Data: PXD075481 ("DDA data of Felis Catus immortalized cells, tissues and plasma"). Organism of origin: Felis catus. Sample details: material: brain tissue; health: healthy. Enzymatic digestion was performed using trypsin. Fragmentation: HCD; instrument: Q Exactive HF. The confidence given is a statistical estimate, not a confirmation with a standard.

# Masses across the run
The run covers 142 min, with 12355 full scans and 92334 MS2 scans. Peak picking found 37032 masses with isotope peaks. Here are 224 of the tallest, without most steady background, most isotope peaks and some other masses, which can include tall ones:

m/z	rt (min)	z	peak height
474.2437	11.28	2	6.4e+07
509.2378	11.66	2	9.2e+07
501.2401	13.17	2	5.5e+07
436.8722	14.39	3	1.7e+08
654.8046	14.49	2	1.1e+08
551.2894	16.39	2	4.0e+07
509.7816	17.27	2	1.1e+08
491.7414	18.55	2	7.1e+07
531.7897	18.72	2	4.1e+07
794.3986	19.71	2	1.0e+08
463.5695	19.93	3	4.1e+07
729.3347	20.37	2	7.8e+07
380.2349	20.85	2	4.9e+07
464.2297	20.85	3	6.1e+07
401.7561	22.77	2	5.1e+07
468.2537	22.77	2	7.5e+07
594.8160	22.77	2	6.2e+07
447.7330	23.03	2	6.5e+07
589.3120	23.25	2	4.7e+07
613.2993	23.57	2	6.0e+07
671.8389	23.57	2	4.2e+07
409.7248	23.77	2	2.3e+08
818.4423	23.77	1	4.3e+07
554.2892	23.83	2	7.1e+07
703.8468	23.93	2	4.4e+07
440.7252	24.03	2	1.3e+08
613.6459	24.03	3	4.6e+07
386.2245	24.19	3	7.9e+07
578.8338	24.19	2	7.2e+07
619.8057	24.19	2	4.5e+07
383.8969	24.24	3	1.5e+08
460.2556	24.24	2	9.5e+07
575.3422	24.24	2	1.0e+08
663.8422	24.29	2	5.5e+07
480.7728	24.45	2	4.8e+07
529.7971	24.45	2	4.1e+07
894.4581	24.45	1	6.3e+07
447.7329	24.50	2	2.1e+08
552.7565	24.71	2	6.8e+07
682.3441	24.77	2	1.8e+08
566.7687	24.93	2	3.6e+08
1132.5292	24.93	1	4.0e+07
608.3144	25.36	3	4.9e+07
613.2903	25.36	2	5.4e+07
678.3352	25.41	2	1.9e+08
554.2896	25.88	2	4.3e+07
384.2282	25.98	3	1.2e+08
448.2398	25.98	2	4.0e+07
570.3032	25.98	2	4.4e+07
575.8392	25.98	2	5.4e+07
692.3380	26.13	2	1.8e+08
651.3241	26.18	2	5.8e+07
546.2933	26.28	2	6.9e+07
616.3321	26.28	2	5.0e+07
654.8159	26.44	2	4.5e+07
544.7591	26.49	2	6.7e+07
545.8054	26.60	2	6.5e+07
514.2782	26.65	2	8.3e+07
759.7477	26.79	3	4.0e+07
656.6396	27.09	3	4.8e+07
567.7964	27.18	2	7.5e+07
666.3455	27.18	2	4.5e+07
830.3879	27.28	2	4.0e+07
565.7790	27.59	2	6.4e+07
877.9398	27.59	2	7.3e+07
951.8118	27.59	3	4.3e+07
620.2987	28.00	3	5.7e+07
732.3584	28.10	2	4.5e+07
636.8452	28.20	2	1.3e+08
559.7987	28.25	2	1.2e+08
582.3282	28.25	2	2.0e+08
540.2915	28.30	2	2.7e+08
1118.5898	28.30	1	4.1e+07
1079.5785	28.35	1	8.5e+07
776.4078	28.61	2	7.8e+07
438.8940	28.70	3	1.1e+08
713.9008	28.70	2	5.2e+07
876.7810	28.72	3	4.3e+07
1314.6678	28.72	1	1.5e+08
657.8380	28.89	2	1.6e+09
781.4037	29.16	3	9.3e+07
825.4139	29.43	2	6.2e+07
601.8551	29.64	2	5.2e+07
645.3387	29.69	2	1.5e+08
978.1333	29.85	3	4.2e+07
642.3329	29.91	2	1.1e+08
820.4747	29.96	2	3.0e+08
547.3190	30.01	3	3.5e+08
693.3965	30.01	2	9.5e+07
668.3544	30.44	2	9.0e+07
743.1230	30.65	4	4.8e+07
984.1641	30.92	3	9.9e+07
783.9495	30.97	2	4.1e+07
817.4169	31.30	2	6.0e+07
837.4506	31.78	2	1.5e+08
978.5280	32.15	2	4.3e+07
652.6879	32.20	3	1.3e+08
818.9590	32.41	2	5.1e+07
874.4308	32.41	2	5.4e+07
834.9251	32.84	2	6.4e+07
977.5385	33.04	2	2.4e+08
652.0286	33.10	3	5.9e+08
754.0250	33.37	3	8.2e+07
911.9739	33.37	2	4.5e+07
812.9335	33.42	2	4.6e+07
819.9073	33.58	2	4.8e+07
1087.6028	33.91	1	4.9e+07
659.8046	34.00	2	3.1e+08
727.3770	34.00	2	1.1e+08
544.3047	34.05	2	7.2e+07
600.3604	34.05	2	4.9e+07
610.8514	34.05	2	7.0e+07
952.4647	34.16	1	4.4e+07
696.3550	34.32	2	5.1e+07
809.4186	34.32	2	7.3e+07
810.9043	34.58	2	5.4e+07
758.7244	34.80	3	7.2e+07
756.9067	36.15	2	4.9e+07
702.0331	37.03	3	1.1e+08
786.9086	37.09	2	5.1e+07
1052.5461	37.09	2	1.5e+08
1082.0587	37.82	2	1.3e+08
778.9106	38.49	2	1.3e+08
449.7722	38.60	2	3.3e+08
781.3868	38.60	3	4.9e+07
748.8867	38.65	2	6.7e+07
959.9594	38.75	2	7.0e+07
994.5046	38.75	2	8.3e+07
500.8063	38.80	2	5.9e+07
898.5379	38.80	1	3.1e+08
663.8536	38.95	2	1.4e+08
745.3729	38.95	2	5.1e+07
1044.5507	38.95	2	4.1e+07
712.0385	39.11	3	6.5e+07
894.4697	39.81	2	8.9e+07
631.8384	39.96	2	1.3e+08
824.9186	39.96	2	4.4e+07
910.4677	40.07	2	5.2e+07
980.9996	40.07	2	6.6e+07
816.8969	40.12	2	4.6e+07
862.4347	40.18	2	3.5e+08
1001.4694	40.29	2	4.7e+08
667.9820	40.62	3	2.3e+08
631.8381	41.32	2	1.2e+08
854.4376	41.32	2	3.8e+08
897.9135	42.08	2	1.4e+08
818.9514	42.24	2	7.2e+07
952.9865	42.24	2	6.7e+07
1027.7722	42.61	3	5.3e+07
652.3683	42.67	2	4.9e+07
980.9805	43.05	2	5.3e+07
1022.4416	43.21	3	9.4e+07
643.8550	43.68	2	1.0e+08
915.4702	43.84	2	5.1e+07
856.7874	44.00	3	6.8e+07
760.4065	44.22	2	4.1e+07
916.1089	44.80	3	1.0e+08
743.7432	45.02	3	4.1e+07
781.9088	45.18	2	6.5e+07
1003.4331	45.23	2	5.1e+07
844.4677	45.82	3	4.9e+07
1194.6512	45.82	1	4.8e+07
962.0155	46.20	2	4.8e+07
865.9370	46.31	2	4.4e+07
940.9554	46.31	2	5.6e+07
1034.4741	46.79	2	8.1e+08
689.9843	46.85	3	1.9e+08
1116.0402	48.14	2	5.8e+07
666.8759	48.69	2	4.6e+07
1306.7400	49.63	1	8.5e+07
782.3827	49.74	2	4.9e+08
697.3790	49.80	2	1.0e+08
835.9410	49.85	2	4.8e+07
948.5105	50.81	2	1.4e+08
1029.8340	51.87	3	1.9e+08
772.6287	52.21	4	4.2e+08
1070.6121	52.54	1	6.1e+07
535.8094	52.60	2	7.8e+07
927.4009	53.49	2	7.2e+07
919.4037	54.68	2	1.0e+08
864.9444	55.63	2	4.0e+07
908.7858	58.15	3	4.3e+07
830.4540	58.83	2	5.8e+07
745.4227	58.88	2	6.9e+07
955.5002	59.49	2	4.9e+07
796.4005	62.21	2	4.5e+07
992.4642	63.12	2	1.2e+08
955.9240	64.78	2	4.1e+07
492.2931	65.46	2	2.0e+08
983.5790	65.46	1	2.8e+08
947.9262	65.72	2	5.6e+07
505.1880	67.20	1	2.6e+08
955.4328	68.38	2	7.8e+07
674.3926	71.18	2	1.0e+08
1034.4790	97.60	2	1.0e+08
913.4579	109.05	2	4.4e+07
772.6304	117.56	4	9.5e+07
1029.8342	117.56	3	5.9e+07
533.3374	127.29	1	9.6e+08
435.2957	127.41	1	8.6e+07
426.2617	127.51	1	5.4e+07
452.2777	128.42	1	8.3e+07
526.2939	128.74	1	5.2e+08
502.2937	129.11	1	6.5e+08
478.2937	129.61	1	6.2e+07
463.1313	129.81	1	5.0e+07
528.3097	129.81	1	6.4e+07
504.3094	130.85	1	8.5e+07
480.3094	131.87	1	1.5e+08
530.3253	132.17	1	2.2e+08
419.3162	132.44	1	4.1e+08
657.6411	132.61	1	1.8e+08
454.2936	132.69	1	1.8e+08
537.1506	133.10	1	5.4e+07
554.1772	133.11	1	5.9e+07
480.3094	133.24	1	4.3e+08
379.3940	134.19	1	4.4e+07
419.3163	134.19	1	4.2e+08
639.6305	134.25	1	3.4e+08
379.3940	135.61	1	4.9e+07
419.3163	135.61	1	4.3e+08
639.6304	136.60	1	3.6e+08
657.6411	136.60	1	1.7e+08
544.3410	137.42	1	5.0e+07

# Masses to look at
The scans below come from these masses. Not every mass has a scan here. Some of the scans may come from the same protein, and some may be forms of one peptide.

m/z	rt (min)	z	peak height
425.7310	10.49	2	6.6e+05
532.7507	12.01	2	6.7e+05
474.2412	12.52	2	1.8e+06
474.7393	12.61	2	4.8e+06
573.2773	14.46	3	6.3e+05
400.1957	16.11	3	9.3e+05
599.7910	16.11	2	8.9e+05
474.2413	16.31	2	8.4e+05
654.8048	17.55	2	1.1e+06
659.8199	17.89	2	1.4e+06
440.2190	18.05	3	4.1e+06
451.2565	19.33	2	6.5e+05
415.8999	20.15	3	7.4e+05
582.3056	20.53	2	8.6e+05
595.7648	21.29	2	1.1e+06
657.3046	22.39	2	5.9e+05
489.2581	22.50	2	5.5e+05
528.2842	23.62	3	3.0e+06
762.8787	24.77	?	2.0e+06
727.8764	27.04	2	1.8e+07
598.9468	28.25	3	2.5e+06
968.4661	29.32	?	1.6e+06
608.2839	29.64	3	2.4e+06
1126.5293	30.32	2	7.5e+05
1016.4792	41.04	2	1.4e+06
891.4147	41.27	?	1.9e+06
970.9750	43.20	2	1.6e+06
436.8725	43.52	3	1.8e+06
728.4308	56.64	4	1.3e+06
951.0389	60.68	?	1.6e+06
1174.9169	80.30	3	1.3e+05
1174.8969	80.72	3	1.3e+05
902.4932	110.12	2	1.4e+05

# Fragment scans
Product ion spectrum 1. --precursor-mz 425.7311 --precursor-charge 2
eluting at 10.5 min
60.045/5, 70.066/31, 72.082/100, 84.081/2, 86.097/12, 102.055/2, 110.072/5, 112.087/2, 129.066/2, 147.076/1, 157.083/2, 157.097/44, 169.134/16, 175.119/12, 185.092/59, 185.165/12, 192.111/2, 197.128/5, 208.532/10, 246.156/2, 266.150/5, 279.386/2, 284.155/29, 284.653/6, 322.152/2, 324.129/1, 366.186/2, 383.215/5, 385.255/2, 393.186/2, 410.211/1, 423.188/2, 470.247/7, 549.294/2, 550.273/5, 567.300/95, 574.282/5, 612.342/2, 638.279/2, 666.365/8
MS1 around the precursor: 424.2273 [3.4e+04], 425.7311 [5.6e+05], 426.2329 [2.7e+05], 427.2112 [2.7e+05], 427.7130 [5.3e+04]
Fragment assignments:
* 60.045 = a1
* 70.066 = immonium P
* 72.082 = immonium V
* 110.072 = immonium H
* 112.087 = immonium R-NH3
* 157.097 = a2
* 169.134 = PV-CO internal
* 175.119 = y1
* 185.092 = b2
* 197.128 = PV internal
* 246.156 = y2
* 266.150 = b3-H2O
* 322.152 = PSH internal
* 366.186 = y3-NH3
* 383.215 = y3
* 393.186 = PSHA internal
* 470.247 = y4
* 549.294 = y5-H2O
* 550.273 = y5-NH3
* 567.300 = y5
* 666.365 = y6
Top hit: SPVPSHAR [secure, 99%]
Protein: Myelin basic protein (MBP, A0ABI7VTS4)

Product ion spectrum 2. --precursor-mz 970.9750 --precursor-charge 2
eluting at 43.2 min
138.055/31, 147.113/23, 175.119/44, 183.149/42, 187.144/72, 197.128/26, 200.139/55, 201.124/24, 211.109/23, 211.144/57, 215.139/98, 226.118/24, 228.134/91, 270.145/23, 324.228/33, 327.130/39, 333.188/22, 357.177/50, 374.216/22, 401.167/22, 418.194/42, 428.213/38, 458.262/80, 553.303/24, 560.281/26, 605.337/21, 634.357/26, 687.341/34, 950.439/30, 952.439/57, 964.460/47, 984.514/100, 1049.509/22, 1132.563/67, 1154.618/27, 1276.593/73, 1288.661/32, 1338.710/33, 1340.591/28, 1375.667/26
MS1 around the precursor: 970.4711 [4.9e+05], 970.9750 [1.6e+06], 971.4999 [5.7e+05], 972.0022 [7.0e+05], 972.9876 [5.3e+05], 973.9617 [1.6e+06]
Fragment assignments:
* 175.119 = y1
* 187.144 = a2
* 197.128 = b2-H2O
* 215.139 = b2
* 374.216 = y3
* 560.281 = y5
* 950.439 = y8
* 1049.509 = y9
* 1276.593 = y12-CH4SO
* 1340.591 = y12
* 1375.667 = y13-CH4SO
Top hit: TLVSTVGSM[Oxidation]VFNEGEAQR [probable, 90%]
Protein: Ribosome receptor lysine/proline rich domain-containing protein (RRBP1, A0ABI7VW53)

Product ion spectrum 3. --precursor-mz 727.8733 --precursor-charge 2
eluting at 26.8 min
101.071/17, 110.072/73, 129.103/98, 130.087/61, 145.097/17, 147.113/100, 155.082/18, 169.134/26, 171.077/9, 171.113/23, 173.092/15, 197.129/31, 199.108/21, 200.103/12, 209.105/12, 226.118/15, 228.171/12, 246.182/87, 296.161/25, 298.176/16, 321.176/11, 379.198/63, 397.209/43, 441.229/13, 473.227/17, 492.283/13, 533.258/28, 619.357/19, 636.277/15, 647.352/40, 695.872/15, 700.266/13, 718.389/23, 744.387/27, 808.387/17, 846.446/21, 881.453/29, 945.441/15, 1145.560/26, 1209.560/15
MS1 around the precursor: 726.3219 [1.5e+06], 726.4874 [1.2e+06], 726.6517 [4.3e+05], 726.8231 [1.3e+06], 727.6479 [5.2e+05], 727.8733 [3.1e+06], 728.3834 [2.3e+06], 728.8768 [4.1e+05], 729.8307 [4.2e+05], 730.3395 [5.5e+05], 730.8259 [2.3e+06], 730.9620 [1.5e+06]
Fragment assignments:
* 101.071 = immonium Q
* 110.072 = immonium H
* 129.103 = y1-H2O
* 130.087 = y1-NH3
* 145.097 = AT-CO internal
* 147.113 = y1
* 155.082 = AT-H2O internal
* 173.092 = AT internal
* 197.129 = a2
* 200.103 = AQ internal
* 209.105 = HA internal
* 228.171 = y2-H2O
* 246.182 = y2
* 296.161 = b3
* 379.198 = b4-H2O
* 397.209 = b4
* 441.229 = y8-CH4SO++
* 473.227 = y8++
* 492.283 = b5-H2O
* 619.357 = a6
* 647.352 = b6
* 695.872 = p-CH4SO++
* 718.389 = b7
* 744.387 = y7-CH4SO
* 808.387 = y7
* 846.446 = b8
* 881.453 = y8-CH4SO
* 945.441 = y8
* 1145.560 = b11-CH4SO
* 1209.560 = b11
Top hit: [Gln->pyro-Glu]-QIATLHAQM[Oxidation]TDVK [secure, 99%]
Protein: Myosin-9 (MYH9, A0ABI7YXZ1)

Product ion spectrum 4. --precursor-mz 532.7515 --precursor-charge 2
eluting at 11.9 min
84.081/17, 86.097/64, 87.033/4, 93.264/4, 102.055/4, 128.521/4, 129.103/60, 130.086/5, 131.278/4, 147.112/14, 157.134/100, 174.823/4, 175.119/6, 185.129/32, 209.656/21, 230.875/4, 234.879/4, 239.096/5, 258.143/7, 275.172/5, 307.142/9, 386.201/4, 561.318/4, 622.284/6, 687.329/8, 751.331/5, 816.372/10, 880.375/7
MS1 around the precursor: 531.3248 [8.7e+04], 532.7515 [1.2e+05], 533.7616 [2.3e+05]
Fragment assignments:
* 84.081 = immonium K-NH3
* 86.097 = immonium L/I
* 102.055 = immonium E
* 129.103 = y1-H2O
* 130.086 = y1-NH3
* 147.112 = y1
* 157.134 = a2
* 185.129 = b2
* 258.143 = y2-NH3
* 275.172 = y2
* 386.201 = y3-H2O
* 622.284 = y5
* 687.329 = y6-CH4SO
* 751.331 = y6
* 816.372 = y7-CH4SO
* 880.375 = y7
Top hit: ALEEAM[Oxidation]EQK [probable, 90%]
Protein: Myosin-9 (MYH9, A0ABI7YXZ1)

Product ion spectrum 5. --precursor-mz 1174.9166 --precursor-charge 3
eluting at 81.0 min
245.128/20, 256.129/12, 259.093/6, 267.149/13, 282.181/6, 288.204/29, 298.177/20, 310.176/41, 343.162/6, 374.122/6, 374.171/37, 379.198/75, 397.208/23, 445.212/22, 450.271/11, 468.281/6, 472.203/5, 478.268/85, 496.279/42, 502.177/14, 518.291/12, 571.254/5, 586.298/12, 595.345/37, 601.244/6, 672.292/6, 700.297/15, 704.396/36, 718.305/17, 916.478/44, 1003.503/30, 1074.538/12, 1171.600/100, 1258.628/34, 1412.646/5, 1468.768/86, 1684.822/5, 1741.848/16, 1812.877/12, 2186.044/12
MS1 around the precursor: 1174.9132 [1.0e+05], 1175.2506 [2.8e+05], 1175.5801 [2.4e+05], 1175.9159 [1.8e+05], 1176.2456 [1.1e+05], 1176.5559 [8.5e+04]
Fragment assignments:
* 245.128 = PF internal
* 256.129 = SPA internal
* 259.093 = EE internal
* 282.181 = a3
* 288.204 = y2
* 298.177 = PLS internal
* 310.176 = b3
* 343.162 = VQD internal
* 374.122 = DEE internal
* 374.171 = PFE internal
* 379.198 = b4-H2O
* 397.208 = b4
* 468.281 = a5
* 472.203 = VQDE internal
* 478.268 = b5-H2O
* 496.279 = b5
* 502.177 = QDEE internal
* 518.291 = y4
* 586.298 = y11++
* 595.345 = b6
* 704.396 = y6
* 916.478 = y8
* 1003.503 = y9
* 1074.538 = y10
* 1171.600 = y11
* 1258.628 = y12
* 1468.768 = y14
* 1684.822 = y16
* 1741.848 = y17
* 1812.877 = y18
* 2186.044 = y21
Top hit: [Gln->pyro-Glu]-QVVSVVQDEEAGLPFEAGSEPLSPASPDSVTELR [secure, 99%]
Protein: PH domain-containing protein (NIBAN2, A0ABI7ZUD5)

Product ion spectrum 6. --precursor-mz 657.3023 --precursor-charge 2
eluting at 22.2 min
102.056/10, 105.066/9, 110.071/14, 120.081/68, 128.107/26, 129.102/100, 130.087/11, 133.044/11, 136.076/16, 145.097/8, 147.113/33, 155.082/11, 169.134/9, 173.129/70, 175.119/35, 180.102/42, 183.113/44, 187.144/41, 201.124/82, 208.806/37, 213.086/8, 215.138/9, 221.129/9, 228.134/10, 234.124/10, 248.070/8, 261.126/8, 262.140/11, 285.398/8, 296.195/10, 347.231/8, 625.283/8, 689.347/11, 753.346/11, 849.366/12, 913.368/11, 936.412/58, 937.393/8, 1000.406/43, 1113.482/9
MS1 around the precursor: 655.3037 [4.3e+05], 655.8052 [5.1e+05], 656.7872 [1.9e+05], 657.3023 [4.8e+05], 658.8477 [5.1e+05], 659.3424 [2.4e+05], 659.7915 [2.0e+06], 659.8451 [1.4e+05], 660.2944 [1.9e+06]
Fragment assignments:
* 129.102 = y1-H2O
* 130.087 = y1-NH3
* 133.044 = immonium C(cam)
* 147.113 = y1
* 173.129 = a2
* 183.113 = b2-H2O
* 201.124 = b2
* 296.195 = b3-H2O
* 347.231 = y3
* 689.347 = y7-CH4SO
* 753.346 = y7
* 913.368 = y8
* 936.412 = y9-CH4SO
* 1000.406 = y9
* 1113.482 = y10
Top hit: VTISC[Carbamidomethyl]SGDM[Oxidation]SLK [secure, 99%]
Protein: Complement component C7 (C7, A0ABI7YWA4)

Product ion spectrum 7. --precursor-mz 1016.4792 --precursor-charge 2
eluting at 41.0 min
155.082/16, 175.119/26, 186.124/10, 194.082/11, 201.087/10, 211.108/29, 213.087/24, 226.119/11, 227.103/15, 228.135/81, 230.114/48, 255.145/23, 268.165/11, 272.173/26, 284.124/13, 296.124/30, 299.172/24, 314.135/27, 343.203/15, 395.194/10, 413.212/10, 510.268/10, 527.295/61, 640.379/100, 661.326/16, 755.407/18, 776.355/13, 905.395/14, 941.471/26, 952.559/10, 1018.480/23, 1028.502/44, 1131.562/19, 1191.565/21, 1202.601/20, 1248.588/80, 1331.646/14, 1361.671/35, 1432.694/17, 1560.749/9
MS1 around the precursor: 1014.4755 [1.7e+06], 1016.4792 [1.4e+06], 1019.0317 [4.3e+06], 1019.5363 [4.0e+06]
Fragment assignments:
* 175.119 = y1
* 213.087 = b2-NH3
* 230.114 = b2
* 661.326 = y5
* 776.355 = y6
* 905.395 = y7
* 1018.480 = y8
* 1131.562 = y9
* 1202.601 = y10
* 1331.646 = y11
* 1432.694 = y12
* 1560.749 = y13
Top hit: TQLEQTEALLEDEQTQR [probable, 90%]
Protein: Ribosome receptor lysine/proline rich domain-containing protein (RRBP1, A0ABI7VW53)

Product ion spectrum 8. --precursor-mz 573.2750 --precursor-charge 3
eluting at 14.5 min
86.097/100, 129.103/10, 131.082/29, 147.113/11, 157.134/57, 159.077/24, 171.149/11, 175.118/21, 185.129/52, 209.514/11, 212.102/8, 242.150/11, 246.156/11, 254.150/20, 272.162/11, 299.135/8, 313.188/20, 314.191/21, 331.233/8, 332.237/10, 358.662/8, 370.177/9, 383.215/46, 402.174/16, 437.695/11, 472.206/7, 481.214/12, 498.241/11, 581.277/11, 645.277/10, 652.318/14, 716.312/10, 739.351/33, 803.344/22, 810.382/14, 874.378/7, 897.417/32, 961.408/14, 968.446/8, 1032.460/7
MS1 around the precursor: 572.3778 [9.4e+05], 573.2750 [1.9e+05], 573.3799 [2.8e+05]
Fragment assignments:
* 86.097 = immonium L/I
* 131.082 = AS-CO internal
* 157.134 = LA-CO internal
* 159.077 = AS internal
* 175.118 = y1
* 185.129 = LA internal
* 246.156 = y2
* 254.150 = LAS-H2O internal
* 272.162 = LAS internal
* 358.662 = y6++
* 370.177 = y7-CH4SO++
* 383.215 = y3
* 402.174 = y7++
* 437.695 = y8++
* 472.206 = y9-H2O++
* 481.214 = y9++
* 498.241 = y4
* 581.277 = y5-CH4SO
* 645.277 = y5
* 652.318 = y6-CH4SO
* 716.312 = y6
* 739.351 = y7-CH4SO
* 803.344 = y7
* 810.382 = y8-CH4SO
* 874.378 = y8
* 897.417 = y9-CH4SO
* 961.408 = y9
* 1032.460 = y10
Top hit: HGSKYLASASAM[Oxidation]DHAR [secure, 99%]
Protein: Myelin basic protein (MBP, A0ABI7VTS4)

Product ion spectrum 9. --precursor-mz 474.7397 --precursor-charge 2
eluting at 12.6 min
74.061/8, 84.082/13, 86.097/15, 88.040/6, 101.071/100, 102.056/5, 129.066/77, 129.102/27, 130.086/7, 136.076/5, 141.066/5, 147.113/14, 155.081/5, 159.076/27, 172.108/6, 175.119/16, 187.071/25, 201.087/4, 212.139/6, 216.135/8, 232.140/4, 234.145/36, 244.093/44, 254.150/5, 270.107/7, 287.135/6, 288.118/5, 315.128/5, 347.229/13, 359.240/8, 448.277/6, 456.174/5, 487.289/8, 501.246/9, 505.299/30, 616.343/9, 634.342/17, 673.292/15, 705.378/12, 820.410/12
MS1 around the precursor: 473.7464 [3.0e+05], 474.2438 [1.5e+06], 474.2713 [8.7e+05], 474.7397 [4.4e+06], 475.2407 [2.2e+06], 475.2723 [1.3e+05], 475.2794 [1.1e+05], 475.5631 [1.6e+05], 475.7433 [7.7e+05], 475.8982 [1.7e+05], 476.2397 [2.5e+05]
Fragment assignments:
* 74.061 = immonium T
* 84.082 = immonium K-NH3
* 86.097 = immonium L/I
* 88.040 = immonium D
* 101.071 = a2
* 129.066 = b2
* 129.102 = y1-H2O
* 130.086 = y1-NH3
* 141.066 = GT-H2O internal
* 147.113 = y1
* 159.076 = GT internal
* 187.071 = AD internal
* 201.087 = AQ[Deamidated] internal
* 216.135 = y2-H2O
* 234.145 = y2
* 244.093 = b3
* 270.107 = Q[Deamidated]GT-H2O internal
* 287.135 = a4
* 288.118 = Q[Deamidated]GT internal
* 315.128 = b4
* 347.229 = y3
* 448.277 = y4
* 487.289 = y5-H2O
* 505.299 = y5
* 634.342 = y6
* 705.378 = y7
* 820.410 = y8
Top hit: GADAQ[Deamidated]GTLSK [secure, 99%]
Protein: Myelin basic protein (MBP, A0ABI7VTS4)

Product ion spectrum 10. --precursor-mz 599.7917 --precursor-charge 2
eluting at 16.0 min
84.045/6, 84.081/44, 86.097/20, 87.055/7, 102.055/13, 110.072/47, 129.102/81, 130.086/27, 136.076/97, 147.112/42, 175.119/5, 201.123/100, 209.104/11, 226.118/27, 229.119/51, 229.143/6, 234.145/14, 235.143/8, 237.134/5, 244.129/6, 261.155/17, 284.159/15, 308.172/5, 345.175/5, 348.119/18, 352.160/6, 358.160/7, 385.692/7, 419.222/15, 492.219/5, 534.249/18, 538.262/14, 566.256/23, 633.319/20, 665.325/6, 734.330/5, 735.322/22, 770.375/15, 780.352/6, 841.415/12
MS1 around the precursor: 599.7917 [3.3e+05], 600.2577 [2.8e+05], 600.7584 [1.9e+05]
Fragment assignments:
* 84.045 = immonium E-H2O
* 84.081 = immonium K-NH3
* 86.097 = immonium L/I
* 87.055 = immonium N
* 102.055 = immonium E
* 110.072 = immonium H
* 129.102 = y1-H2O
* 130.086 = y1-NH3
* 147.112 = y1
* 201.123 = a2
* 209.104 = AH internal
* 229.119 = b2
* 237.134 = HV internal
* 244.129 = y2-NH3
* 261.155 = y2
* 308.172 = AHV internal
* 352.160 = HVD internal
* 358.160 = b3
* 385.692 = y7++
* 419.222 = y4
* 534.249 = y5
* 538.262 = a5
* 566.256 = b5
* 633.319 = y6
* 665.325 = b6
* 770.375 = y7
* 780.352 = b7
* 841.415 = y8
Top hit: DLEAHVDSANK [secure, 99%]
Protein: Myosin-9 (MYH9, A0ABI7YXZ1)

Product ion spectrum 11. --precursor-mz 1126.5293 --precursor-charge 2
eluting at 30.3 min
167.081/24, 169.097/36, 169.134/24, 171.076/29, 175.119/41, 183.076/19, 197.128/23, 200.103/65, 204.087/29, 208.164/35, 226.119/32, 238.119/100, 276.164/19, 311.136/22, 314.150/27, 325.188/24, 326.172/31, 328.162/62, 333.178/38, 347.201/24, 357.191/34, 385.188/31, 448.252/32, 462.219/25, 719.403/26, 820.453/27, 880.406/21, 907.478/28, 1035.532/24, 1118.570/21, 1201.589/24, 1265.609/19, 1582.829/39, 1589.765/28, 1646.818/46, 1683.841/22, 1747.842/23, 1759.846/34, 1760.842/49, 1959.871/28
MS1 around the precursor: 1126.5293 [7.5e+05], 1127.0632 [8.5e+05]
Fragment assignments:
* 175.119 = y1
* 183.076 = b2-NH3
* 200.103 = b2
* 276.164 = y2
* 311.136 = b3-NH3
* 325.188 = PNL internal
* 328.162 = b3
* 347.201 = y3
* 448.252 = y4
* 719.403 = y7
* 820.453 = y8
* 907.478 = y9
* 1035.532 = y10
* 1265.609 = y12-CH4SO
* 1646.818 = y16-CH4SO
Top hit: AQQLTGPNLM[Oxidation]M[Oxidation]QSTGTLTATR [probable, 90%]
Protein: Ecotropic viral integration site 2A (EVI2A, A0ABI7Z4T7)

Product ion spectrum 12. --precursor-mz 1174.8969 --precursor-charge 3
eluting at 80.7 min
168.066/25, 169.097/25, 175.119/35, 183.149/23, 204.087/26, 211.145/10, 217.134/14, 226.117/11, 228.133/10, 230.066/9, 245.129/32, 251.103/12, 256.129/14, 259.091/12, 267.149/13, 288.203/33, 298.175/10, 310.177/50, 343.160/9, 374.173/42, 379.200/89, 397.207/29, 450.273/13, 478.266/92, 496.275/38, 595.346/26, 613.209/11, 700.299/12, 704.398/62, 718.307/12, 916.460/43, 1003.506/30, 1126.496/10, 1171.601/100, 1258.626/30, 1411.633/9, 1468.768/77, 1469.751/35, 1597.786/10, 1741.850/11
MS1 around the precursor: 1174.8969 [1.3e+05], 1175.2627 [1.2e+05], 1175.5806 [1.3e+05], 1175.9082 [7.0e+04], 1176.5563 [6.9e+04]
The same precursor as scan 5 and at about the same time. Recurring here: scan 5's y2, y6, y8, y9, y11, y12, y14 and y17.
Fragment assignments:
* 169.097 = PA internal
* 175.119 = y1
* 183.149 = LP-CO internal
* 211.145 = LP internal
* 217.134 = PF-CO internal
* 228.133 = VQ internal
* 245.129 = PF internal
* 256.129 = SPA internal
* 259.091 = EE internal
* 288.203 = y2
* 298.175 = PLS internal
* 310.177 = b3
* 343.160 = VQD internal
* 374.173 = PFE internal
* 379.200 = b4-H2O
* 397.207 = b4
* 478.266 = b5-H2O
* 496.275 = b5
* 595.346 = b6
* 704.398 = y6
* 916.460 = y8
* 1003.506 = y9
* 1171.601 = y11
* 1258.626 = y12
* 1468.768 = y14
* 1597.786 = y15
* 1741.850 = y17
Top hit: [Gln->pyro-Glu]-QVVSVVQDEEAGLPFEAGSEPLSPASPDSVTELR [probable, 90%]
Protein: PH domain-containing protein (NIBAN2, A0ABI7ZUD5)

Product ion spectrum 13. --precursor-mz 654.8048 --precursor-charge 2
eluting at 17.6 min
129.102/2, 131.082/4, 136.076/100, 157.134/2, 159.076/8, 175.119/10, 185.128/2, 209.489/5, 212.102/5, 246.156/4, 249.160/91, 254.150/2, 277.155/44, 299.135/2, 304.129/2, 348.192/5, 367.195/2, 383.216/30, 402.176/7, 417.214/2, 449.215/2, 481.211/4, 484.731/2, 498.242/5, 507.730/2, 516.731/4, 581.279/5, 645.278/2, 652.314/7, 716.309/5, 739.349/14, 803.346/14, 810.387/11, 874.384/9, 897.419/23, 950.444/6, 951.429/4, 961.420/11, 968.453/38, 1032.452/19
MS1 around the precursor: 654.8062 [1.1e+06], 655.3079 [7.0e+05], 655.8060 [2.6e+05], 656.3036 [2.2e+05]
Against scan 8, this peptide measures about 409.21 Da lighter. Recurring here: that scan's y5, y6, y7, y7++, y8, y9, y9++ and y10.
Fragment assignments:
* 131.082 = AS-CO internal
* 136.076 = immonium Y
* 157.134 = LA-CO internal
* 159.076 = AS internal
* 175.119 = y1
* 185.128 = LA internal
* 246.156 = y2
* 249.160 = a2
* 277.155 = b2
* 348.192 = b3
* 383.216 = y3
* 402.176 = y7++
* 417.214 = b4-H2O
* 449.215 = y9-CH4SO++
* 481.211 = y9++
* 484.731 = y10-CH4SO++
* 498.242 = y4
* 507.730 = y10-H2O++
* 516.731 = y10++
* 581.279 = y5-CH4SO
* 645.278 = y5
* 652.314 = y6-CH4SO
* 716.309 = y6
* 739.349 = y7-CH4SO
* 803.346 = y7
* 810.387 = y8-CH4SO
* 874.384 = y8
* 897.419 = y9-CH4SO
* 961.420 = y9
* 968.453 = y10-CH4SO
* 1032.452 = y10
Top hit: YLASASAM[Oxidation]DHAR [secure, 99%]
Protein: Myelin basic protein (MBP, A0ABI7VTS4)

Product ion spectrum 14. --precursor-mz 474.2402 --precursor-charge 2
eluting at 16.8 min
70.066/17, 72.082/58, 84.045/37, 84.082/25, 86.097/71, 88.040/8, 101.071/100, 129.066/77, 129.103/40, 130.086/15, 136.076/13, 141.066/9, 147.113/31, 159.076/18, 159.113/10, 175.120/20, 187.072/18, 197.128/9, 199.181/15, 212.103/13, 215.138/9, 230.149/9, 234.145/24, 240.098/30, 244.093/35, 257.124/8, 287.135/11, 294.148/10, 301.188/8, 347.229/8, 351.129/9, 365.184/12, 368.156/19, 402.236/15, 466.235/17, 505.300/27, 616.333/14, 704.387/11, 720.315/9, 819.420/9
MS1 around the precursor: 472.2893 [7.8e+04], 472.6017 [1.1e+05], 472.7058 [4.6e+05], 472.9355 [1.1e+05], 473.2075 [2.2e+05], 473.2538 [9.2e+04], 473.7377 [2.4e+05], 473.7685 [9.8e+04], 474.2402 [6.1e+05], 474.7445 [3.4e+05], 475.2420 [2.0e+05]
Compared with scan 9, the neutral mass is about 1.00 Da lighter. The peaks in common include scan 9's b2, b3, y1, y2, y3 and y5. Moved by the same mass: scan 9's y8 to 819.420.
Fragment assignments:
* 84.045 = immonium Q-NH3
* 84.082 = immonium K-NH3
* 86.097 = immonium L/I
* 88.040 = immonium D
* 101.071 = a2
* 129.066 = b2
* 129.103 = y1-H2O
* 130.086 = y1-NH3
* 141.066 = GT-H2O internal
* 147.113 = y1
* 159.076 = GT internal
* 187.072 = AD internal
* 197.128 = TL-H2O internal
* 215.138 = TL internal
* 234.145 = y2
* 244.093 = b3
* 257.124 = AQG internal
* 287.135 = QGT internal
* 347.229 = y3
* 505.300 = y5
* 616.333 = y6-NH3
* 819.420 = y8
Top hit: GADAQGTLSK [secure, 99%]
Protein: Myelin basic protein (MBP, A0ABI7VTS4)

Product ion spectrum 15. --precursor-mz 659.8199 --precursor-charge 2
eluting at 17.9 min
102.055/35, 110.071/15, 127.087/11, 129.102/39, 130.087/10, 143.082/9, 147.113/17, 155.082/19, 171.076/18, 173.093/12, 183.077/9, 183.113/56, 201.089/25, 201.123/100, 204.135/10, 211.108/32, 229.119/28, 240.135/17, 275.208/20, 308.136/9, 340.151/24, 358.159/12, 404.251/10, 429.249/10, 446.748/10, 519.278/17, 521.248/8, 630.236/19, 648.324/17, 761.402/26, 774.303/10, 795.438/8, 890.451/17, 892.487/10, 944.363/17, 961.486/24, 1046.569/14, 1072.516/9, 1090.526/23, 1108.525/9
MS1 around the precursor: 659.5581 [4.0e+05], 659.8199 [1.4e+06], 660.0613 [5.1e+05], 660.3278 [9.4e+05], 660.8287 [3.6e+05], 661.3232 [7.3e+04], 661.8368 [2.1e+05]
Fragment assignments:
* 102.055 = a1
* 129.102 = y1-H2O
* 130.087 = y1-NH3
* 147.113 = y1
* 173.093 = EA-CO internal
* 183.077 = EA-H2O internal
* 201.089 = EA internal
* 201.123 = a2
* 211.108 = b2-H2O
* 229.119 = b2
* 275.208 = y2
* 340.151 = b3-H2O
* 358.159 = b3
* 404.251 = y3
* 519.278 = y4
* 648.324 = y5
* 761.402 = y6
* 890.451 = y7
* 961.486 = y8
* 1072.516 = y9-H2O
* 1090.526 = y9
Top hit: EVEAELEDEKK [secure, 99%]
Protein: Myosin-9 (MYH9, A0ABI7YXZ1)

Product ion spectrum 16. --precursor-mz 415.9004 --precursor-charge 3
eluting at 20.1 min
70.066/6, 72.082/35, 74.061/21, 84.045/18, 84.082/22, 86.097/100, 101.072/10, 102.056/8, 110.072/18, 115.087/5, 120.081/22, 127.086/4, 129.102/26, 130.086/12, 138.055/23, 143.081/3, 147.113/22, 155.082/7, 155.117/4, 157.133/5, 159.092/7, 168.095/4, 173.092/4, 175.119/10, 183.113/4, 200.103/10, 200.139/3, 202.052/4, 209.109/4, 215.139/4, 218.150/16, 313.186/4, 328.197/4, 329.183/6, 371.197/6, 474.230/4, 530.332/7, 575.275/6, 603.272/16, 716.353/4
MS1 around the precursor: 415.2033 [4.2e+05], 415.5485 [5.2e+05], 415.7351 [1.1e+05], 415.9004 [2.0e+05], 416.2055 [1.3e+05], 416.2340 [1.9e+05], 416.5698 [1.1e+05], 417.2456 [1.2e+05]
Fragment assignments:
* 74.061 = y1++
* 84.045 = immonium E-H2O
* 84.082 = immonium K-NH3
* 86.097 = immonium L/I
* 101.072 = immonium Q
* 102.056 = immonium E
* 129.102 = y1-H2O
* 130.086 = y1-NH3
* 147.113 = y1
* 200.103 = AQ internal
* 200.139 = y2-H2O
* 218.150 = y2
* 313.186 = LAQ internal
* 328.197 = y3-H2O
* 329.183 = y3-NH3
* 474.230 = b4
* 530.332 = y5
* 575.275 = a5
* 603.272 = b5
* 716.353 = b6
Top hit: TSREEILAQAK [secure, 99%]
Protein: Myosin-9 (MYH9, A0ABI7YXZ1)

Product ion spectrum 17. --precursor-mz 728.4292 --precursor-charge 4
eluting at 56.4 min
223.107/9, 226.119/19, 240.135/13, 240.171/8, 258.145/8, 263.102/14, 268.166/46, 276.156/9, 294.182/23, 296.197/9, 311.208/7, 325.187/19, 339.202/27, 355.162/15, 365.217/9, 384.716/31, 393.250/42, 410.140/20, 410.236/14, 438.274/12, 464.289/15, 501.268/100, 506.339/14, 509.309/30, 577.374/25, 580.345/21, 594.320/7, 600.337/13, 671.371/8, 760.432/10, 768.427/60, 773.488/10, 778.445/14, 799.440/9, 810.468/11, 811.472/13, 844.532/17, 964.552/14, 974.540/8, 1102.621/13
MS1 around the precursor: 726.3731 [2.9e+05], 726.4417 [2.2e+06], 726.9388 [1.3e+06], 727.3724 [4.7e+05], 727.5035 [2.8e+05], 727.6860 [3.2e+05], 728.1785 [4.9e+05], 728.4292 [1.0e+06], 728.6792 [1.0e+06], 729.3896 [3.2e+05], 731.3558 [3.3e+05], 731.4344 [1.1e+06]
Fragment assignments:
* 226.119 = QP internal
* 240.135 = b3
* 258.145 = y2-H2O
* 268.166 = PAV internal
* 276.156 = y2
* 294.182 = PPV internal
* 296.197 = PVV internal
* 311.208 = a4
* 325.187 = PVQ internal
* 339.202 = b4
* 355.162 = PQE internal
* 365.217 = PVAP internal
* 384.716 = y7++
* 393.250 = PPVV internal
* 410.236 = b5
* 438.274 = PAVAV internal
* 464.289 = PVAPV internal
* 501.268 = y4
* 509.309 = b6
* 577.374 = PPVVIA internal
* 580.345 = b7
* 600.337 = y5
* 671.371 = y6
* 760.432 = b9-H2O
* 768.427 = y7
* 778.445 = b9
* 964.552 = y9
* 1102.621 = b12
Top hit: APAVAVAPTPVQPPVVIAPVAPVPAVPQEK at M+1 [probable, 90%]
Protein: Ribosome receptor lysine/proline rich domain-containing protein (RRBP1, A0ABI7VW53)

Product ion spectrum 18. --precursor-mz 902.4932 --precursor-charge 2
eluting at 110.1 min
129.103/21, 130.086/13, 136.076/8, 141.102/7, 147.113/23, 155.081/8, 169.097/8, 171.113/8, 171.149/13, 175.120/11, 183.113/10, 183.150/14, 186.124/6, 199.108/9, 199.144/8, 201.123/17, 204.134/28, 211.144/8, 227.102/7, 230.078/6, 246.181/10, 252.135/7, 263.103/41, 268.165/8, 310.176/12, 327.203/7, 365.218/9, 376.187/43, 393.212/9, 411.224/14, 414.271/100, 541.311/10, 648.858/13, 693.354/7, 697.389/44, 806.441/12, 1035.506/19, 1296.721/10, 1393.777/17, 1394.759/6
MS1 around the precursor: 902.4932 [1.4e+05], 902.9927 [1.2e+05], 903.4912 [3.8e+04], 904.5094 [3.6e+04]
Fragment assignments:
* 129.103 = y1-H2O
* 130.086 = y1-NH3
* 147.113 = y1
* 183.113 = a2
* 246.181 = y2
* 252.135 = PPG internal
* 268.165 = PGL internal
* 310.176 = b3
* 365.218 = PPGL internal
* 393.212 = b4-H2O
* 411.224 = b4
* 648.858 = y12++
* 697.389 = y13++
* 1296.721 = y12
* 1393.777 = y13
Top hit: [Gln->pyro-Glu]-QVVTPPGLQEAINDLVK [probable, 90%]
Protein: Phosphoacetylglucosamine mutase (PGM3, A0ABI7XB34)

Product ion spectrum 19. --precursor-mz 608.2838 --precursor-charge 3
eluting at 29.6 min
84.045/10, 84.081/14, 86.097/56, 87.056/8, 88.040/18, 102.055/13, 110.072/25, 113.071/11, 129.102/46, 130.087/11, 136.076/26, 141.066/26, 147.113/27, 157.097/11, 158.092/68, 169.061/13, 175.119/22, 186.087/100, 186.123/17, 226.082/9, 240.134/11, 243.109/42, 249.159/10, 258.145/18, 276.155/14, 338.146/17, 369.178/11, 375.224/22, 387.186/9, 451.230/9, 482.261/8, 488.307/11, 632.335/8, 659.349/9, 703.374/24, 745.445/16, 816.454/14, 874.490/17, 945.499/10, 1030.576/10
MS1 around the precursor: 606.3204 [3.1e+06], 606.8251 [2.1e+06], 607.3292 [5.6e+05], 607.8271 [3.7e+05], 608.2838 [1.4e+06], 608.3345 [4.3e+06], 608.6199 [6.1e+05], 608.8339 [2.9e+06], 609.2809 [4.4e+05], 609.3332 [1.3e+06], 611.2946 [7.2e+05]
Fragment assignments:
* 84.045 = immonium E-H2O
* 84.081 = immonium K-NH3
* 86.097 = immonium L/I
* 88.040 = immonium D
* 102.055 = immonium E
* 158.092 = y1-NH3
* 175.119 = y1
* 632.335 = y5
* 703.374 = y6
* 816.454 = y7
* 945.499 = y8
Top hit: M[Oxidation]EDGVGC[Carbamidomethyl]LEIAEEAKR [probable, 90%]
Protein: Myosin-9 (MYH9, A0ABI7YXZ1)
Probably mixed in: NAGVEGSLIVEK (2+), giving y1 147.113, b2 186.087, b3 243.109, y2 276.155, y3 375.224, y4 488.307, y7 745.445, y8 874.490, y10 1030.576

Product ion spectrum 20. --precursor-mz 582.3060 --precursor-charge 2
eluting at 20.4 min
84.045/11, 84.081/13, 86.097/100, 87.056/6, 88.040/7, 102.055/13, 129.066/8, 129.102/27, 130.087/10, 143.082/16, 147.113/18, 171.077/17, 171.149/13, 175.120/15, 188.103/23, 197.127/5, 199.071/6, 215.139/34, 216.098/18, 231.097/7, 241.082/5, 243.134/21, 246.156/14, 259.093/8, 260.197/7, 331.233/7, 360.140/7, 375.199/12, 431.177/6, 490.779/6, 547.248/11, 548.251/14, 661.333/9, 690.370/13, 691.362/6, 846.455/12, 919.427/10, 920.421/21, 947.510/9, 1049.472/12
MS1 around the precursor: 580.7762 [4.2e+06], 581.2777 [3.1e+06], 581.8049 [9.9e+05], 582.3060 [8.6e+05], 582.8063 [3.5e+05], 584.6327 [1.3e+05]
Fragment assignments:
* 84.045 = immonium E-H2O
* 84.081 = immonium K-NH3
* 86.097 = immonium L/I
* 87.056 = a1
* 102.055 = immonium E
* 129.102 = y1-H2O
* 130.087 = y1-NH3
* 147.113 = y1
* 188.103 = a2
* 199.071 = b2-NH3
* 216.098 = b2
* 260.197 = y2
* 331.233 = y3
* 360.140 = TEE internal
* 431.177 = TEEA internal
* 690.370 = y6
* 846.455 = y8
* 947.510 = y9
Top hit: NTTGVTEEALK at M+1 [probable, 90%]
Protein: Spectrin alpha, non-erythrocytic 1 (SPTAN1, A0ABI8AFI9)

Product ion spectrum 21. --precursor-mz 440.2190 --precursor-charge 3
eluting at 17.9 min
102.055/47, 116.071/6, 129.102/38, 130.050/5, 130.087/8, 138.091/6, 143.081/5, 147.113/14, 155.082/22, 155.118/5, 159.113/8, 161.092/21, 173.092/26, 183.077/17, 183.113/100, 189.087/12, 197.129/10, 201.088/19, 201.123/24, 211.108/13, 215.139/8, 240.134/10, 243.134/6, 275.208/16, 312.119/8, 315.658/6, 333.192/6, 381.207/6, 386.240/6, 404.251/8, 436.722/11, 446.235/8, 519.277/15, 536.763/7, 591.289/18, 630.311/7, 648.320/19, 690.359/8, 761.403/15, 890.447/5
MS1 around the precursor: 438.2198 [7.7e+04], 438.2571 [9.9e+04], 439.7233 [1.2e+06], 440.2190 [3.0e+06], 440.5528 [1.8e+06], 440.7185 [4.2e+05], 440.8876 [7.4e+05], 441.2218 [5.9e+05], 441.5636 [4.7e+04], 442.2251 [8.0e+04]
The same neutral mass as scan 15, in a different charge state and at about the same time. Recurring here: that scan's y1, y2, y3, y4, y5, y6 and y7.
Fragment assignments:
* 102.055 = a1
* 129.102 = y1-H2O
* 130.087 = y1-NH3
* 147.113 = y1
* 201.123 = a2
* 211.108 = b2-H2O
* 275.208 = y2
* 315.658 = y5-H2O++
* 381.207 = y6++
* 386.240 = y3-H2O
* 404.251 = y3
* 436.722 = y7-H2O++
* 519.277 = y4
* 536.763 = y9-H2O++
* 630.311 = y5-H2O
* 648.320 = y5
* 761.403 = y6
* 890.447 = y7
Top hit: EVEAELEDEKK [secure, 99%]
Protein: Myosin-9 (MYH9, A0ABI7YXZ1)

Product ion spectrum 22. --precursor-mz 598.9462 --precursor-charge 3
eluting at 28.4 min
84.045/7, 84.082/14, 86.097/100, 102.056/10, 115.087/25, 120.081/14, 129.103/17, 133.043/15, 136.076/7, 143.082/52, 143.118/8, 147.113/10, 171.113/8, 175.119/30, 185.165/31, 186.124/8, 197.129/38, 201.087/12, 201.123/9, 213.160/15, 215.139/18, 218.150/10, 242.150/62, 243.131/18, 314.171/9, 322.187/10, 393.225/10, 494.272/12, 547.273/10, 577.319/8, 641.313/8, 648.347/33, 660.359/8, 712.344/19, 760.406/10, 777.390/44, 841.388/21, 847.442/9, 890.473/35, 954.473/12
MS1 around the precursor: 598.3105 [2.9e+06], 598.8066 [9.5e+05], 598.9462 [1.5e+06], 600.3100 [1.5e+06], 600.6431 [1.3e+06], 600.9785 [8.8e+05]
Fragment assignments:
* 84.045 = immonium E-H2O
* 84.082 = immonium K-NH3
* 86.097 = immonium L/I
* 102.056 = immonium E
* 129.103 = y1-H2O
* 133.043 = immonium C(cam)
* 147.113 = y1
* 201.123 = y2-NH3
* 218.150 = y2
* 547.273 = y5
* 660.359 = y6
Top hit: KM[Oxidation]EDGVGC[Carbamidomethyl]LEIAEEAK [probable, 90%]
Protein: Myosin-9 (MYH9, A0ABI7YXZ1)
Probably mixed in: AAVLEAM[Oxidation]TAFR (2+), giving b2 143.082, y1 175.119, b3 242.150, y2 322.187, y3 393.225, y4 494.272, y6 712.344, y7 841.388, y8 954.473

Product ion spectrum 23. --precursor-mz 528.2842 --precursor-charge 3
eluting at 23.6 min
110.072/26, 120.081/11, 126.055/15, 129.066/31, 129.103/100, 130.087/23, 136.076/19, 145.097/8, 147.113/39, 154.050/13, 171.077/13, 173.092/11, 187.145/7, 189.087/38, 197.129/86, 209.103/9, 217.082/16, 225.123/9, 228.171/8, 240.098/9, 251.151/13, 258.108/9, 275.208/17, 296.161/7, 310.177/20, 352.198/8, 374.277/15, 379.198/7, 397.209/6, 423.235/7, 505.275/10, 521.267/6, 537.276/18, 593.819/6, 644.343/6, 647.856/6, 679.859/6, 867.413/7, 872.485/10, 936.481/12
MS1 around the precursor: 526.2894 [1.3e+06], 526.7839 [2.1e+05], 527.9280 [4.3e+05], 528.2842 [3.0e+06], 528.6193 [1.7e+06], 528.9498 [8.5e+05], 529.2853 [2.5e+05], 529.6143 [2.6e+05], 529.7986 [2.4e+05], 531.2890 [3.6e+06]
Relative to scan 3, this peptide measures about 128.10 Da heavier. Recurring here: that scan's b3, b4 and y1. Moved by the same mass, divided by the ion's charge: scan 3's y2 to 374.277 (y3 here), y7 to 936.481 (y8 here), y8++ to 537.276 (y9++ here).
Fragment assignments:
* 110.072 = immonium H
* 129.103 = y1-H2O
* 130.087 = y1-NH3
* 145.097 = AT-CO internal
* 147.113 = y1
* 173.092 = AT internal
* 189.087 = TD-CO internal
* 197.129 = a2
* 209.103 = HA internal
* 217.082 = TD internal
* 225.123 = b2
* 228.171 = VK internal
* 251.151 = LH internal
* 275.208 = y2
* 296.161 = b3
* 352.198 = TLH internal
* 374.277 = y3
* 379.198 = b4-H2O
* 397.209 = b4
* 423.235 = ATLH internal
* 505.275 = y9-CH4SO++
* 537.276 = y9++
* 593.819 = y10++
* 644.343 = y11++
* 647.856 = y12-CH4SO++
* 679.859 = y12++
* 872.485 = y8-CH4SO
* 936.481 = y8
Top hit: [Gln->pyro-Glu]-QIATLHAQM[Oxidation]TDVKK [secure, 99%]
Protein: Myosin-9 (MYH9, A0ABI7YXZ1)

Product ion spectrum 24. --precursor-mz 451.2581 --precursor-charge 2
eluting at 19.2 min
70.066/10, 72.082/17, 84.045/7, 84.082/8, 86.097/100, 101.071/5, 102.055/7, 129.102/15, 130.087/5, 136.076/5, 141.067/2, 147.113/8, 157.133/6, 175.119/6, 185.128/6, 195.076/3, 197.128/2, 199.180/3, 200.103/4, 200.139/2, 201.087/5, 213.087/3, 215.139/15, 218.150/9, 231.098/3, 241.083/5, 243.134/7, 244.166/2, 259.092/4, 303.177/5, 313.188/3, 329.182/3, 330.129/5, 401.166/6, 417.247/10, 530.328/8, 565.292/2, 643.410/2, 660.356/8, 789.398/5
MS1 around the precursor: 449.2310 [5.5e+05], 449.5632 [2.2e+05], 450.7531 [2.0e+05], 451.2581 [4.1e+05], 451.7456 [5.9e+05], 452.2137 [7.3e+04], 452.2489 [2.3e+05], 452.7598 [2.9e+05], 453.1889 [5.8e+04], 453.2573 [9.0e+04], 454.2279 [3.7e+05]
Relative to scan 16, this peptide measures about 344.18 Da lighter. Recurring here: that scan's y1, y2 and y5. Moved by the same mass: scan 16's b5 to 259.092 (b2 here).
Fragment assignments:
* 84.045 = immonium E-H2O
* 84.082 = immonium K-NH3
* 86.097 = immonium L/I
* 101.071 = immonium Q
* 102.055 = a1
* 129.102 = y1-H2O
* 130.087 = y1-NH3
* 147.113 = y1
* 157.133 = LA-CO internal
* 185.128 = LA internal
* 200.103 = AQ internal
* 200.139 = y2-H2O
* 215.139 = EI-CO internal
* 218.150 = y2
* 231.098 = a2
* 241.083 = b2-H2O
* 243.134 = EI internal
* 259.092 = b2
* 313.188 = LAQ internal
* 329.182 = y3-NH3
* 417.247 = y4
* 530.328 = y5
* 643.410 = y6
Top hit: EEILAQAK [probable, 90%]
Protein: Myosin-9 (MYH9, A0ABI7YXZ1)

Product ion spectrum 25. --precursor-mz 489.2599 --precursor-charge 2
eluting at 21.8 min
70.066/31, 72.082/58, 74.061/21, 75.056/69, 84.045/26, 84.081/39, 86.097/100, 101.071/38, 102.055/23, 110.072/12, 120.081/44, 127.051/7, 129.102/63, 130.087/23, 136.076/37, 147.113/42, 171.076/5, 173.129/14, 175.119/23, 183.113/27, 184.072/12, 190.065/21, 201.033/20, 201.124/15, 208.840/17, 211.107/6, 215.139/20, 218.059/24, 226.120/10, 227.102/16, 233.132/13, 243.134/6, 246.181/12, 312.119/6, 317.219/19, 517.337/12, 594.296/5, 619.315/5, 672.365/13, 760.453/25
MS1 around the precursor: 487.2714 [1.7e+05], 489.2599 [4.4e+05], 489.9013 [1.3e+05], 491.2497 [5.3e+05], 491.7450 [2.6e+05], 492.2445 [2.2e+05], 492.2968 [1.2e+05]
Fragment assignments:
* 72.082 = immonium V
* 84.081 = immonium K-NH3
* 86.097 = immonium L/I
* 129.102 = y1-H2O
* 130.087 = y1-NH3
* 147.113 = y1
* 190.065 = a2
* 218.059 = b2
* 246.181 = y2
* 317.219 = y3
* 517.337 = y5
* 760.453 = y8
Top hit: GC[Carbamidomethyl]GSVSLAVK [secure, 99%]
Protein: Sacsin molecular chaperone (SACS, A0ABI7Y299)

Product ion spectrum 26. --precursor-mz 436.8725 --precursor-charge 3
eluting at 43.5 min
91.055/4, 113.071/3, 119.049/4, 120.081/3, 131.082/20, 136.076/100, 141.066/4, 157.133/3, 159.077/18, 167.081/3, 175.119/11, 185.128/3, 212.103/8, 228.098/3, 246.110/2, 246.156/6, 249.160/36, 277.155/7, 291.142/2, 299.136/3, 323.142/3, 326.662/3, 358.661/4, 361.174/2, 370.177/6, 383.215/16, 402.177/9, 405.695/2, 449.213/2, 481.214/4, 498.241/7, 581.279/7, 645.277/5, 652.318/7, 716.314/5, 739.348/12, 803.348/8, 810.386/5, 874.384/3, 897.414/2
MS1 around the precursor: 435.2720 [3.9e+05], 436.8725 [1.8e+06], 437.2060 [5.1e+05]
The same neutral mass as scan 13, at another charge, but 26 min later. Shared peaks include scan 13's y3, y4, y5, y6, y7, y7++, y8 and y9++.
Fragment assignments:
* 131.082 = AS-CO internal
* 136.076 = immonium Y
* 141.066 = AS-H2O internal
* 157.133 = LA-CO internal
* 159.077 = AS internal
* 175.119 = y1
* 185.128 = LA internal
* 228.098 = SAS-H2O internal
* 246.110 = SAS internal
* 246.156 = y2
* 249.160 = a2
* 277.155 = b2
* 291.142 = y5-CH4SO++
* 323.142 = y5++
* 326.662 = y6-CH4SO++
* 358.661 = y6++
* 370.177 = y7-CH4SO++
* 383.215 = y3
* 402.177 = y7++
* 449.213 = y9-CH4SO++
* 481.214 = y9++
* 498.241 = y4
* 581.279 = y5-CH4SO
* 645.277 = y5
* 652.318 = y6-CH4SO
* 716.314 = y6
* 739.348 = y7-CH4SO
* 803.348 = y7
* 810.386 = y8-CH4SO
* 874.384 = y8
* 897.414 = y9-CH4SO
Top hit: YLASASAM[Oxidation]DHAR [secure, 99%]
Protein: Myelin basic protein (MBP, A0ABI7VTS4)

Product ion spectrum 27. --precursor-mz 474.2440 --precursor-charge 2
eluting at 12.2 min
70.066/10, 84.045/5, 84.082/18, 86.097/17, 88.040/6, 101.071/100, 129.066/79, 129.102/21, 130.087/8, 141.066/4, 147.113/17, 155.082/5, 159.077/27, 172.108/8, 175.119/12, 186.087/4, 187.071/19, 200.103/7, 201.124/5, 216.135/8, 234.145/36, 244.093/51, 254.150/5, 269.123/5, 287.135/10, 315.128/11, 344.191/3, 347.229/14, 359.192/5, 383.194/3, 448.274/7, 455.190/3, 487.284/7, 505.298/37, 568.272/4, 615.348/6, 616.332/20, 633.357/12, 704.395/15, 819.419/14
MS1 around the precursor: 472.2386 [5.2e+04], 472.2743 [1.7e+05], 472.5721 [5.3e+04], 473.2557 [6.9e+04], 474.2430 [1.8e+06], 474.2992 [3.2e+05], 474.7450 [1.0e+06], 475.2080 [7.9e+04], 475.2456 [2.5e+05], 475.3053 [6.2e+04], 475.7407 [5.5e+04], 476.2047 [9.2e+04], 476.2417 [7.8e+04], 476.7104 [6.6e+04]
The same precursor as scan 14, but 5 min earlier. Shared peaks include that scan's b2, b3, y1, y2, y3, y5 and y8.
Fragment assignments:
* 84.045 = immonium Q-NH3
* 84.082 = immonium K-NH3
* 86.097 = immonium L/I
* 88.040 = immonium D
* 101.071 = a2
* 129.066 = b2
* 129.102 = y1-H2O
* 130.087 = y1-NH3
* 141.066 = GT-H2O internal
* 147.113 = y1
* 159.077 = GT internal
* 172.108 = AQ-CO internal
* 186.087 = QG internal
* 187.071 = AD internal
* 200.103 = AQ internal
* 201.124 = LS internal
* 216.135 = y2-H2O
* 234.145 = y2
* 244.093 = b3
* 287.135 = a4
* 315.128 = b4
* 344.191 = y7-NH3++
* 347.229 = y3
* 359.192 = GTLS internal
* 448.274 = y4
* 487.284 = y5-H2O
* 505.298 = y5
* 615.348 = y6-H2O
* 616.332 = y6-NH3
* 633.357 = y6
* 704.395 = y7
* 819.419 = y8
Top hit: GADAQGTLSK [secure, 99%]
Protein: Myelin basic protein (MBP, A0ABI7VTS4)

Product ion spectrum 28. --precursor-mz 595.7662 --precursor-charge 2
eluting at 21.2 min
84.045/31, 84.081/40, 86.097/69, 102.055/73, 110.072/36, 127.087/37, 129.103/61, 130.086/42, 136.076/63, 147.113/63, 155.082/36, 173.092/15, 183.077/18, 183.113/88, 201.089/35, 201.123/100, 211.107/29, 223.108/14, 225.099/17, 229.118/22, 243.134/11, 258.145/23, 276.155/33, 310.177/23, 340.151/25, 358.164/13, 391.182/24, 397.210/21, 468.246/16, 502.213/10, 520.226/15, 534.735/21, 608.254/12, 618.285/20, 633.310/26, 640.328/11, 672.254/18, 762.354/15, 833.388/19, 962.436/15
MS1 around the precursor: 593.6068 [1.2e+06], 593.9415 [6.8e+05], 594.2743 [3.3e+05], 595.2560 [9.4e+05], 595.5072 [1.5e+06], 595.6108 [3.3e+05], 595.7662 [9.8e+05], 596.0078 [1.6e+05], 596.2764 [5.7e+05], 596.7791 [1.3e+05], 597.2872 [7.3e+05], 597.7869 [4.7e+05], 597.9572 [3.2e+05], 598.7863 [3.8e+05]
Relative to scan 15, this peptide measures about 128.11 Da lighter. Recurring here: that scan's b2, b3 and y1. Shifted by that mass: scan 15's y5 to 520.226 (y4 here), y6 to 633.310 (y5 here), y7 to 762.354 (y6 here), y8 to 833.388 (y7 here), y9 to 962.436 (y8 here).
Fragment assignments:
* 84.045 = immonium E-H2O
* 84.081 = immonium K-NH3
* 86.097 = immonium L/I
* 102.055 = a1
* 129.103 = y1-H2O
* 130.086 = y1-NH3
* 147.113 = y1
* 173.092 = EA-CO internal
* 183.077 = EA-H2O internal
* 201.089 = EA internal
* 201.123 = a2
* 211.107 = b2-H2O
* 229.118 = b2
* 243.134 = EL internal
* 258.145 = y2-H2O
* 276.155 = y2
* 340.151 = b3-H2O
* 358.164 = b3
* 391.182 = y3
* 502.213 = y4-H2O
* 520.226 = y4
* 633.310 = y5
* 762.354 = y6
* 833.388 = y7
* 962.436 = y8
Top hit: EVEAELEDEK [secure, 99%]
Protein: Myosin-9 (MYH9, A0ABI7YXZ1)

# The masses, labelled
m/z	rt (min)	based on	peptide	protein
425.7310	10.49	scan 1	SPVPSHAR	MBP
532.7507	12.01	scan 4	ALEEAM[Oxidation]EQK	MYH9
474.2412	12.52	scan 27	GADAQGTLSK	MBP
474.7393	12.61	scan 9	GADAQ[Deamidated]GTLSK	MBP
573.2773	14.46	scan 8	HGSKYLASASAM[Oxidation]DHAR	MBP
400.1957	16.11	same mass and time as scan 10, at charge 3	DLEAHVDSANK	MYH9
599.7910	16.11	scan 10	DLEAHVDSANK	MYH9
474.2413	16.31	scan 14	GADAQGTLSK	MBP
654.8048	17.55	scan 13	YLASASAM[Oxidation]DHAR	MBP
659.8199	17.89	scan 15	EVEAELEDEKK	MYH9
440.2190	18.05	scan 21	EVEAELEDEKK	MYH9
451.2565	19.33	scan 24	EEILAQAK	MYH9
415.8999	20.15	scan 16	TSREEILAQAK	MYH9
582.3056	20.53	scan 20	NTTGVTEEALK at M+1	SPTAN1
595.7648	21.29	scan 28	EVEAELEDEK	MYH9
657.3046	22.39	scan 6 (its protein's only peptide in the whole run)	VTISC[Carbamidomethyl]SGDM[Oxidation]SLK	Complement component C7 (A0ABI7YWA4) (rests on one peptide)
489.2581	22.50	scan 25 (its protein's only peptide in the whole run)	GC[Carbamidomethyl]GSVSLAVK	SACS (rests on one peptide)
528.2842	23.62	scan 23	[Gln->pyro-Glu]-QIATLHAQM[Oxidation]TDVKK	MYH9
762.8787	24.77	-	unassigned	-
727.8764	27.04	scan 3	[Gln->pyro-Glu]-QIATLHAQM[Oxidation]TDVK	MYH9
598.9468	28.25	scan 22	KM[Oxidation]EDGVGC[Carbamidomethyl]LEIAEEAK	MYH9
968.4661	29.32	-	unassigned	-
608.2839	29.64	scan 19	M[Oxidation]EDGVGC[Carbamidomethyl]LEIAEEAKR	MYH9
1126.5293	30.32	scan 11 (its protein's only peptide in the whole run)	AQQLTGPNLM[Oxidation]M[Oxidation]QSTGTLTATR	EVI2A (rests on one peptide)
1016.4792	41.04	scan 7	TQLEQTEALLEDEQTQR	RRBP1
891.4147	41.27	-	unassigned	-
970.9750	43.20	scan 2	TLVSTVGSM[Oxidation]VFNEGEAQR	RRBP1
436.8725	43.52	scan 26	YLASASAM[Oxidation]DHAR	MBP
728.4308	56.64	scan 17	APAVAVAPTPVQPPVVIAPVAPVPAVPQEK at M+1	RRBP1
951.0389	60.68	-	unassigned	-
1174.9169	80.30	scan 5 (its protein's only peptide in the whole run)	[Gln->pyro-Glu]-QVVSVVQDEEAGLPFEAGSEPLSPASPDSVTELR	NIBAN2 (rests on one peptide)
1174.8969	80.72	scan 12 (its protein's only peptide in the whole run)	[Gln->pyro-Glu]-QVVSVVQDEEAGLPFEAGSEPLSPASPDSVTELR	NIBAN2 (rests on one peptide)
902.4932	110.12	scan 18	[Gln->pyro-Glu]-QVVTPPGLQEAINDLVK	PGM3

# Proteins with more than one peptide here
- Scans 1, 8, 9, 13, 14, 26 and 27: 4 peptides of Myelin basic protein (MBP, A0ABI7VTS4). These scans cover residues 305-320, 362-369 and 461-470 of its 507 residues.
- Scans 2, 7 and 17: 3 peptides of Ribosome receptor lysine/proline rich domain-containing protein (RRBP1, A0ABI7VW53). These scans cover residues 208-237, 729-746 and 1384-1400 of its 1502 residues.
- Scans 3, 4, 10, 15, 16, 19, 21, 22, 23, 24 and 28: 10 peptides of Myosin-9 (MYH9, A0ABI7YXZ1). These scans cover residues 1379-1409, 1505-1513, 1614-1624, 1642-1652 and 1680-1690 of its 1981 residues.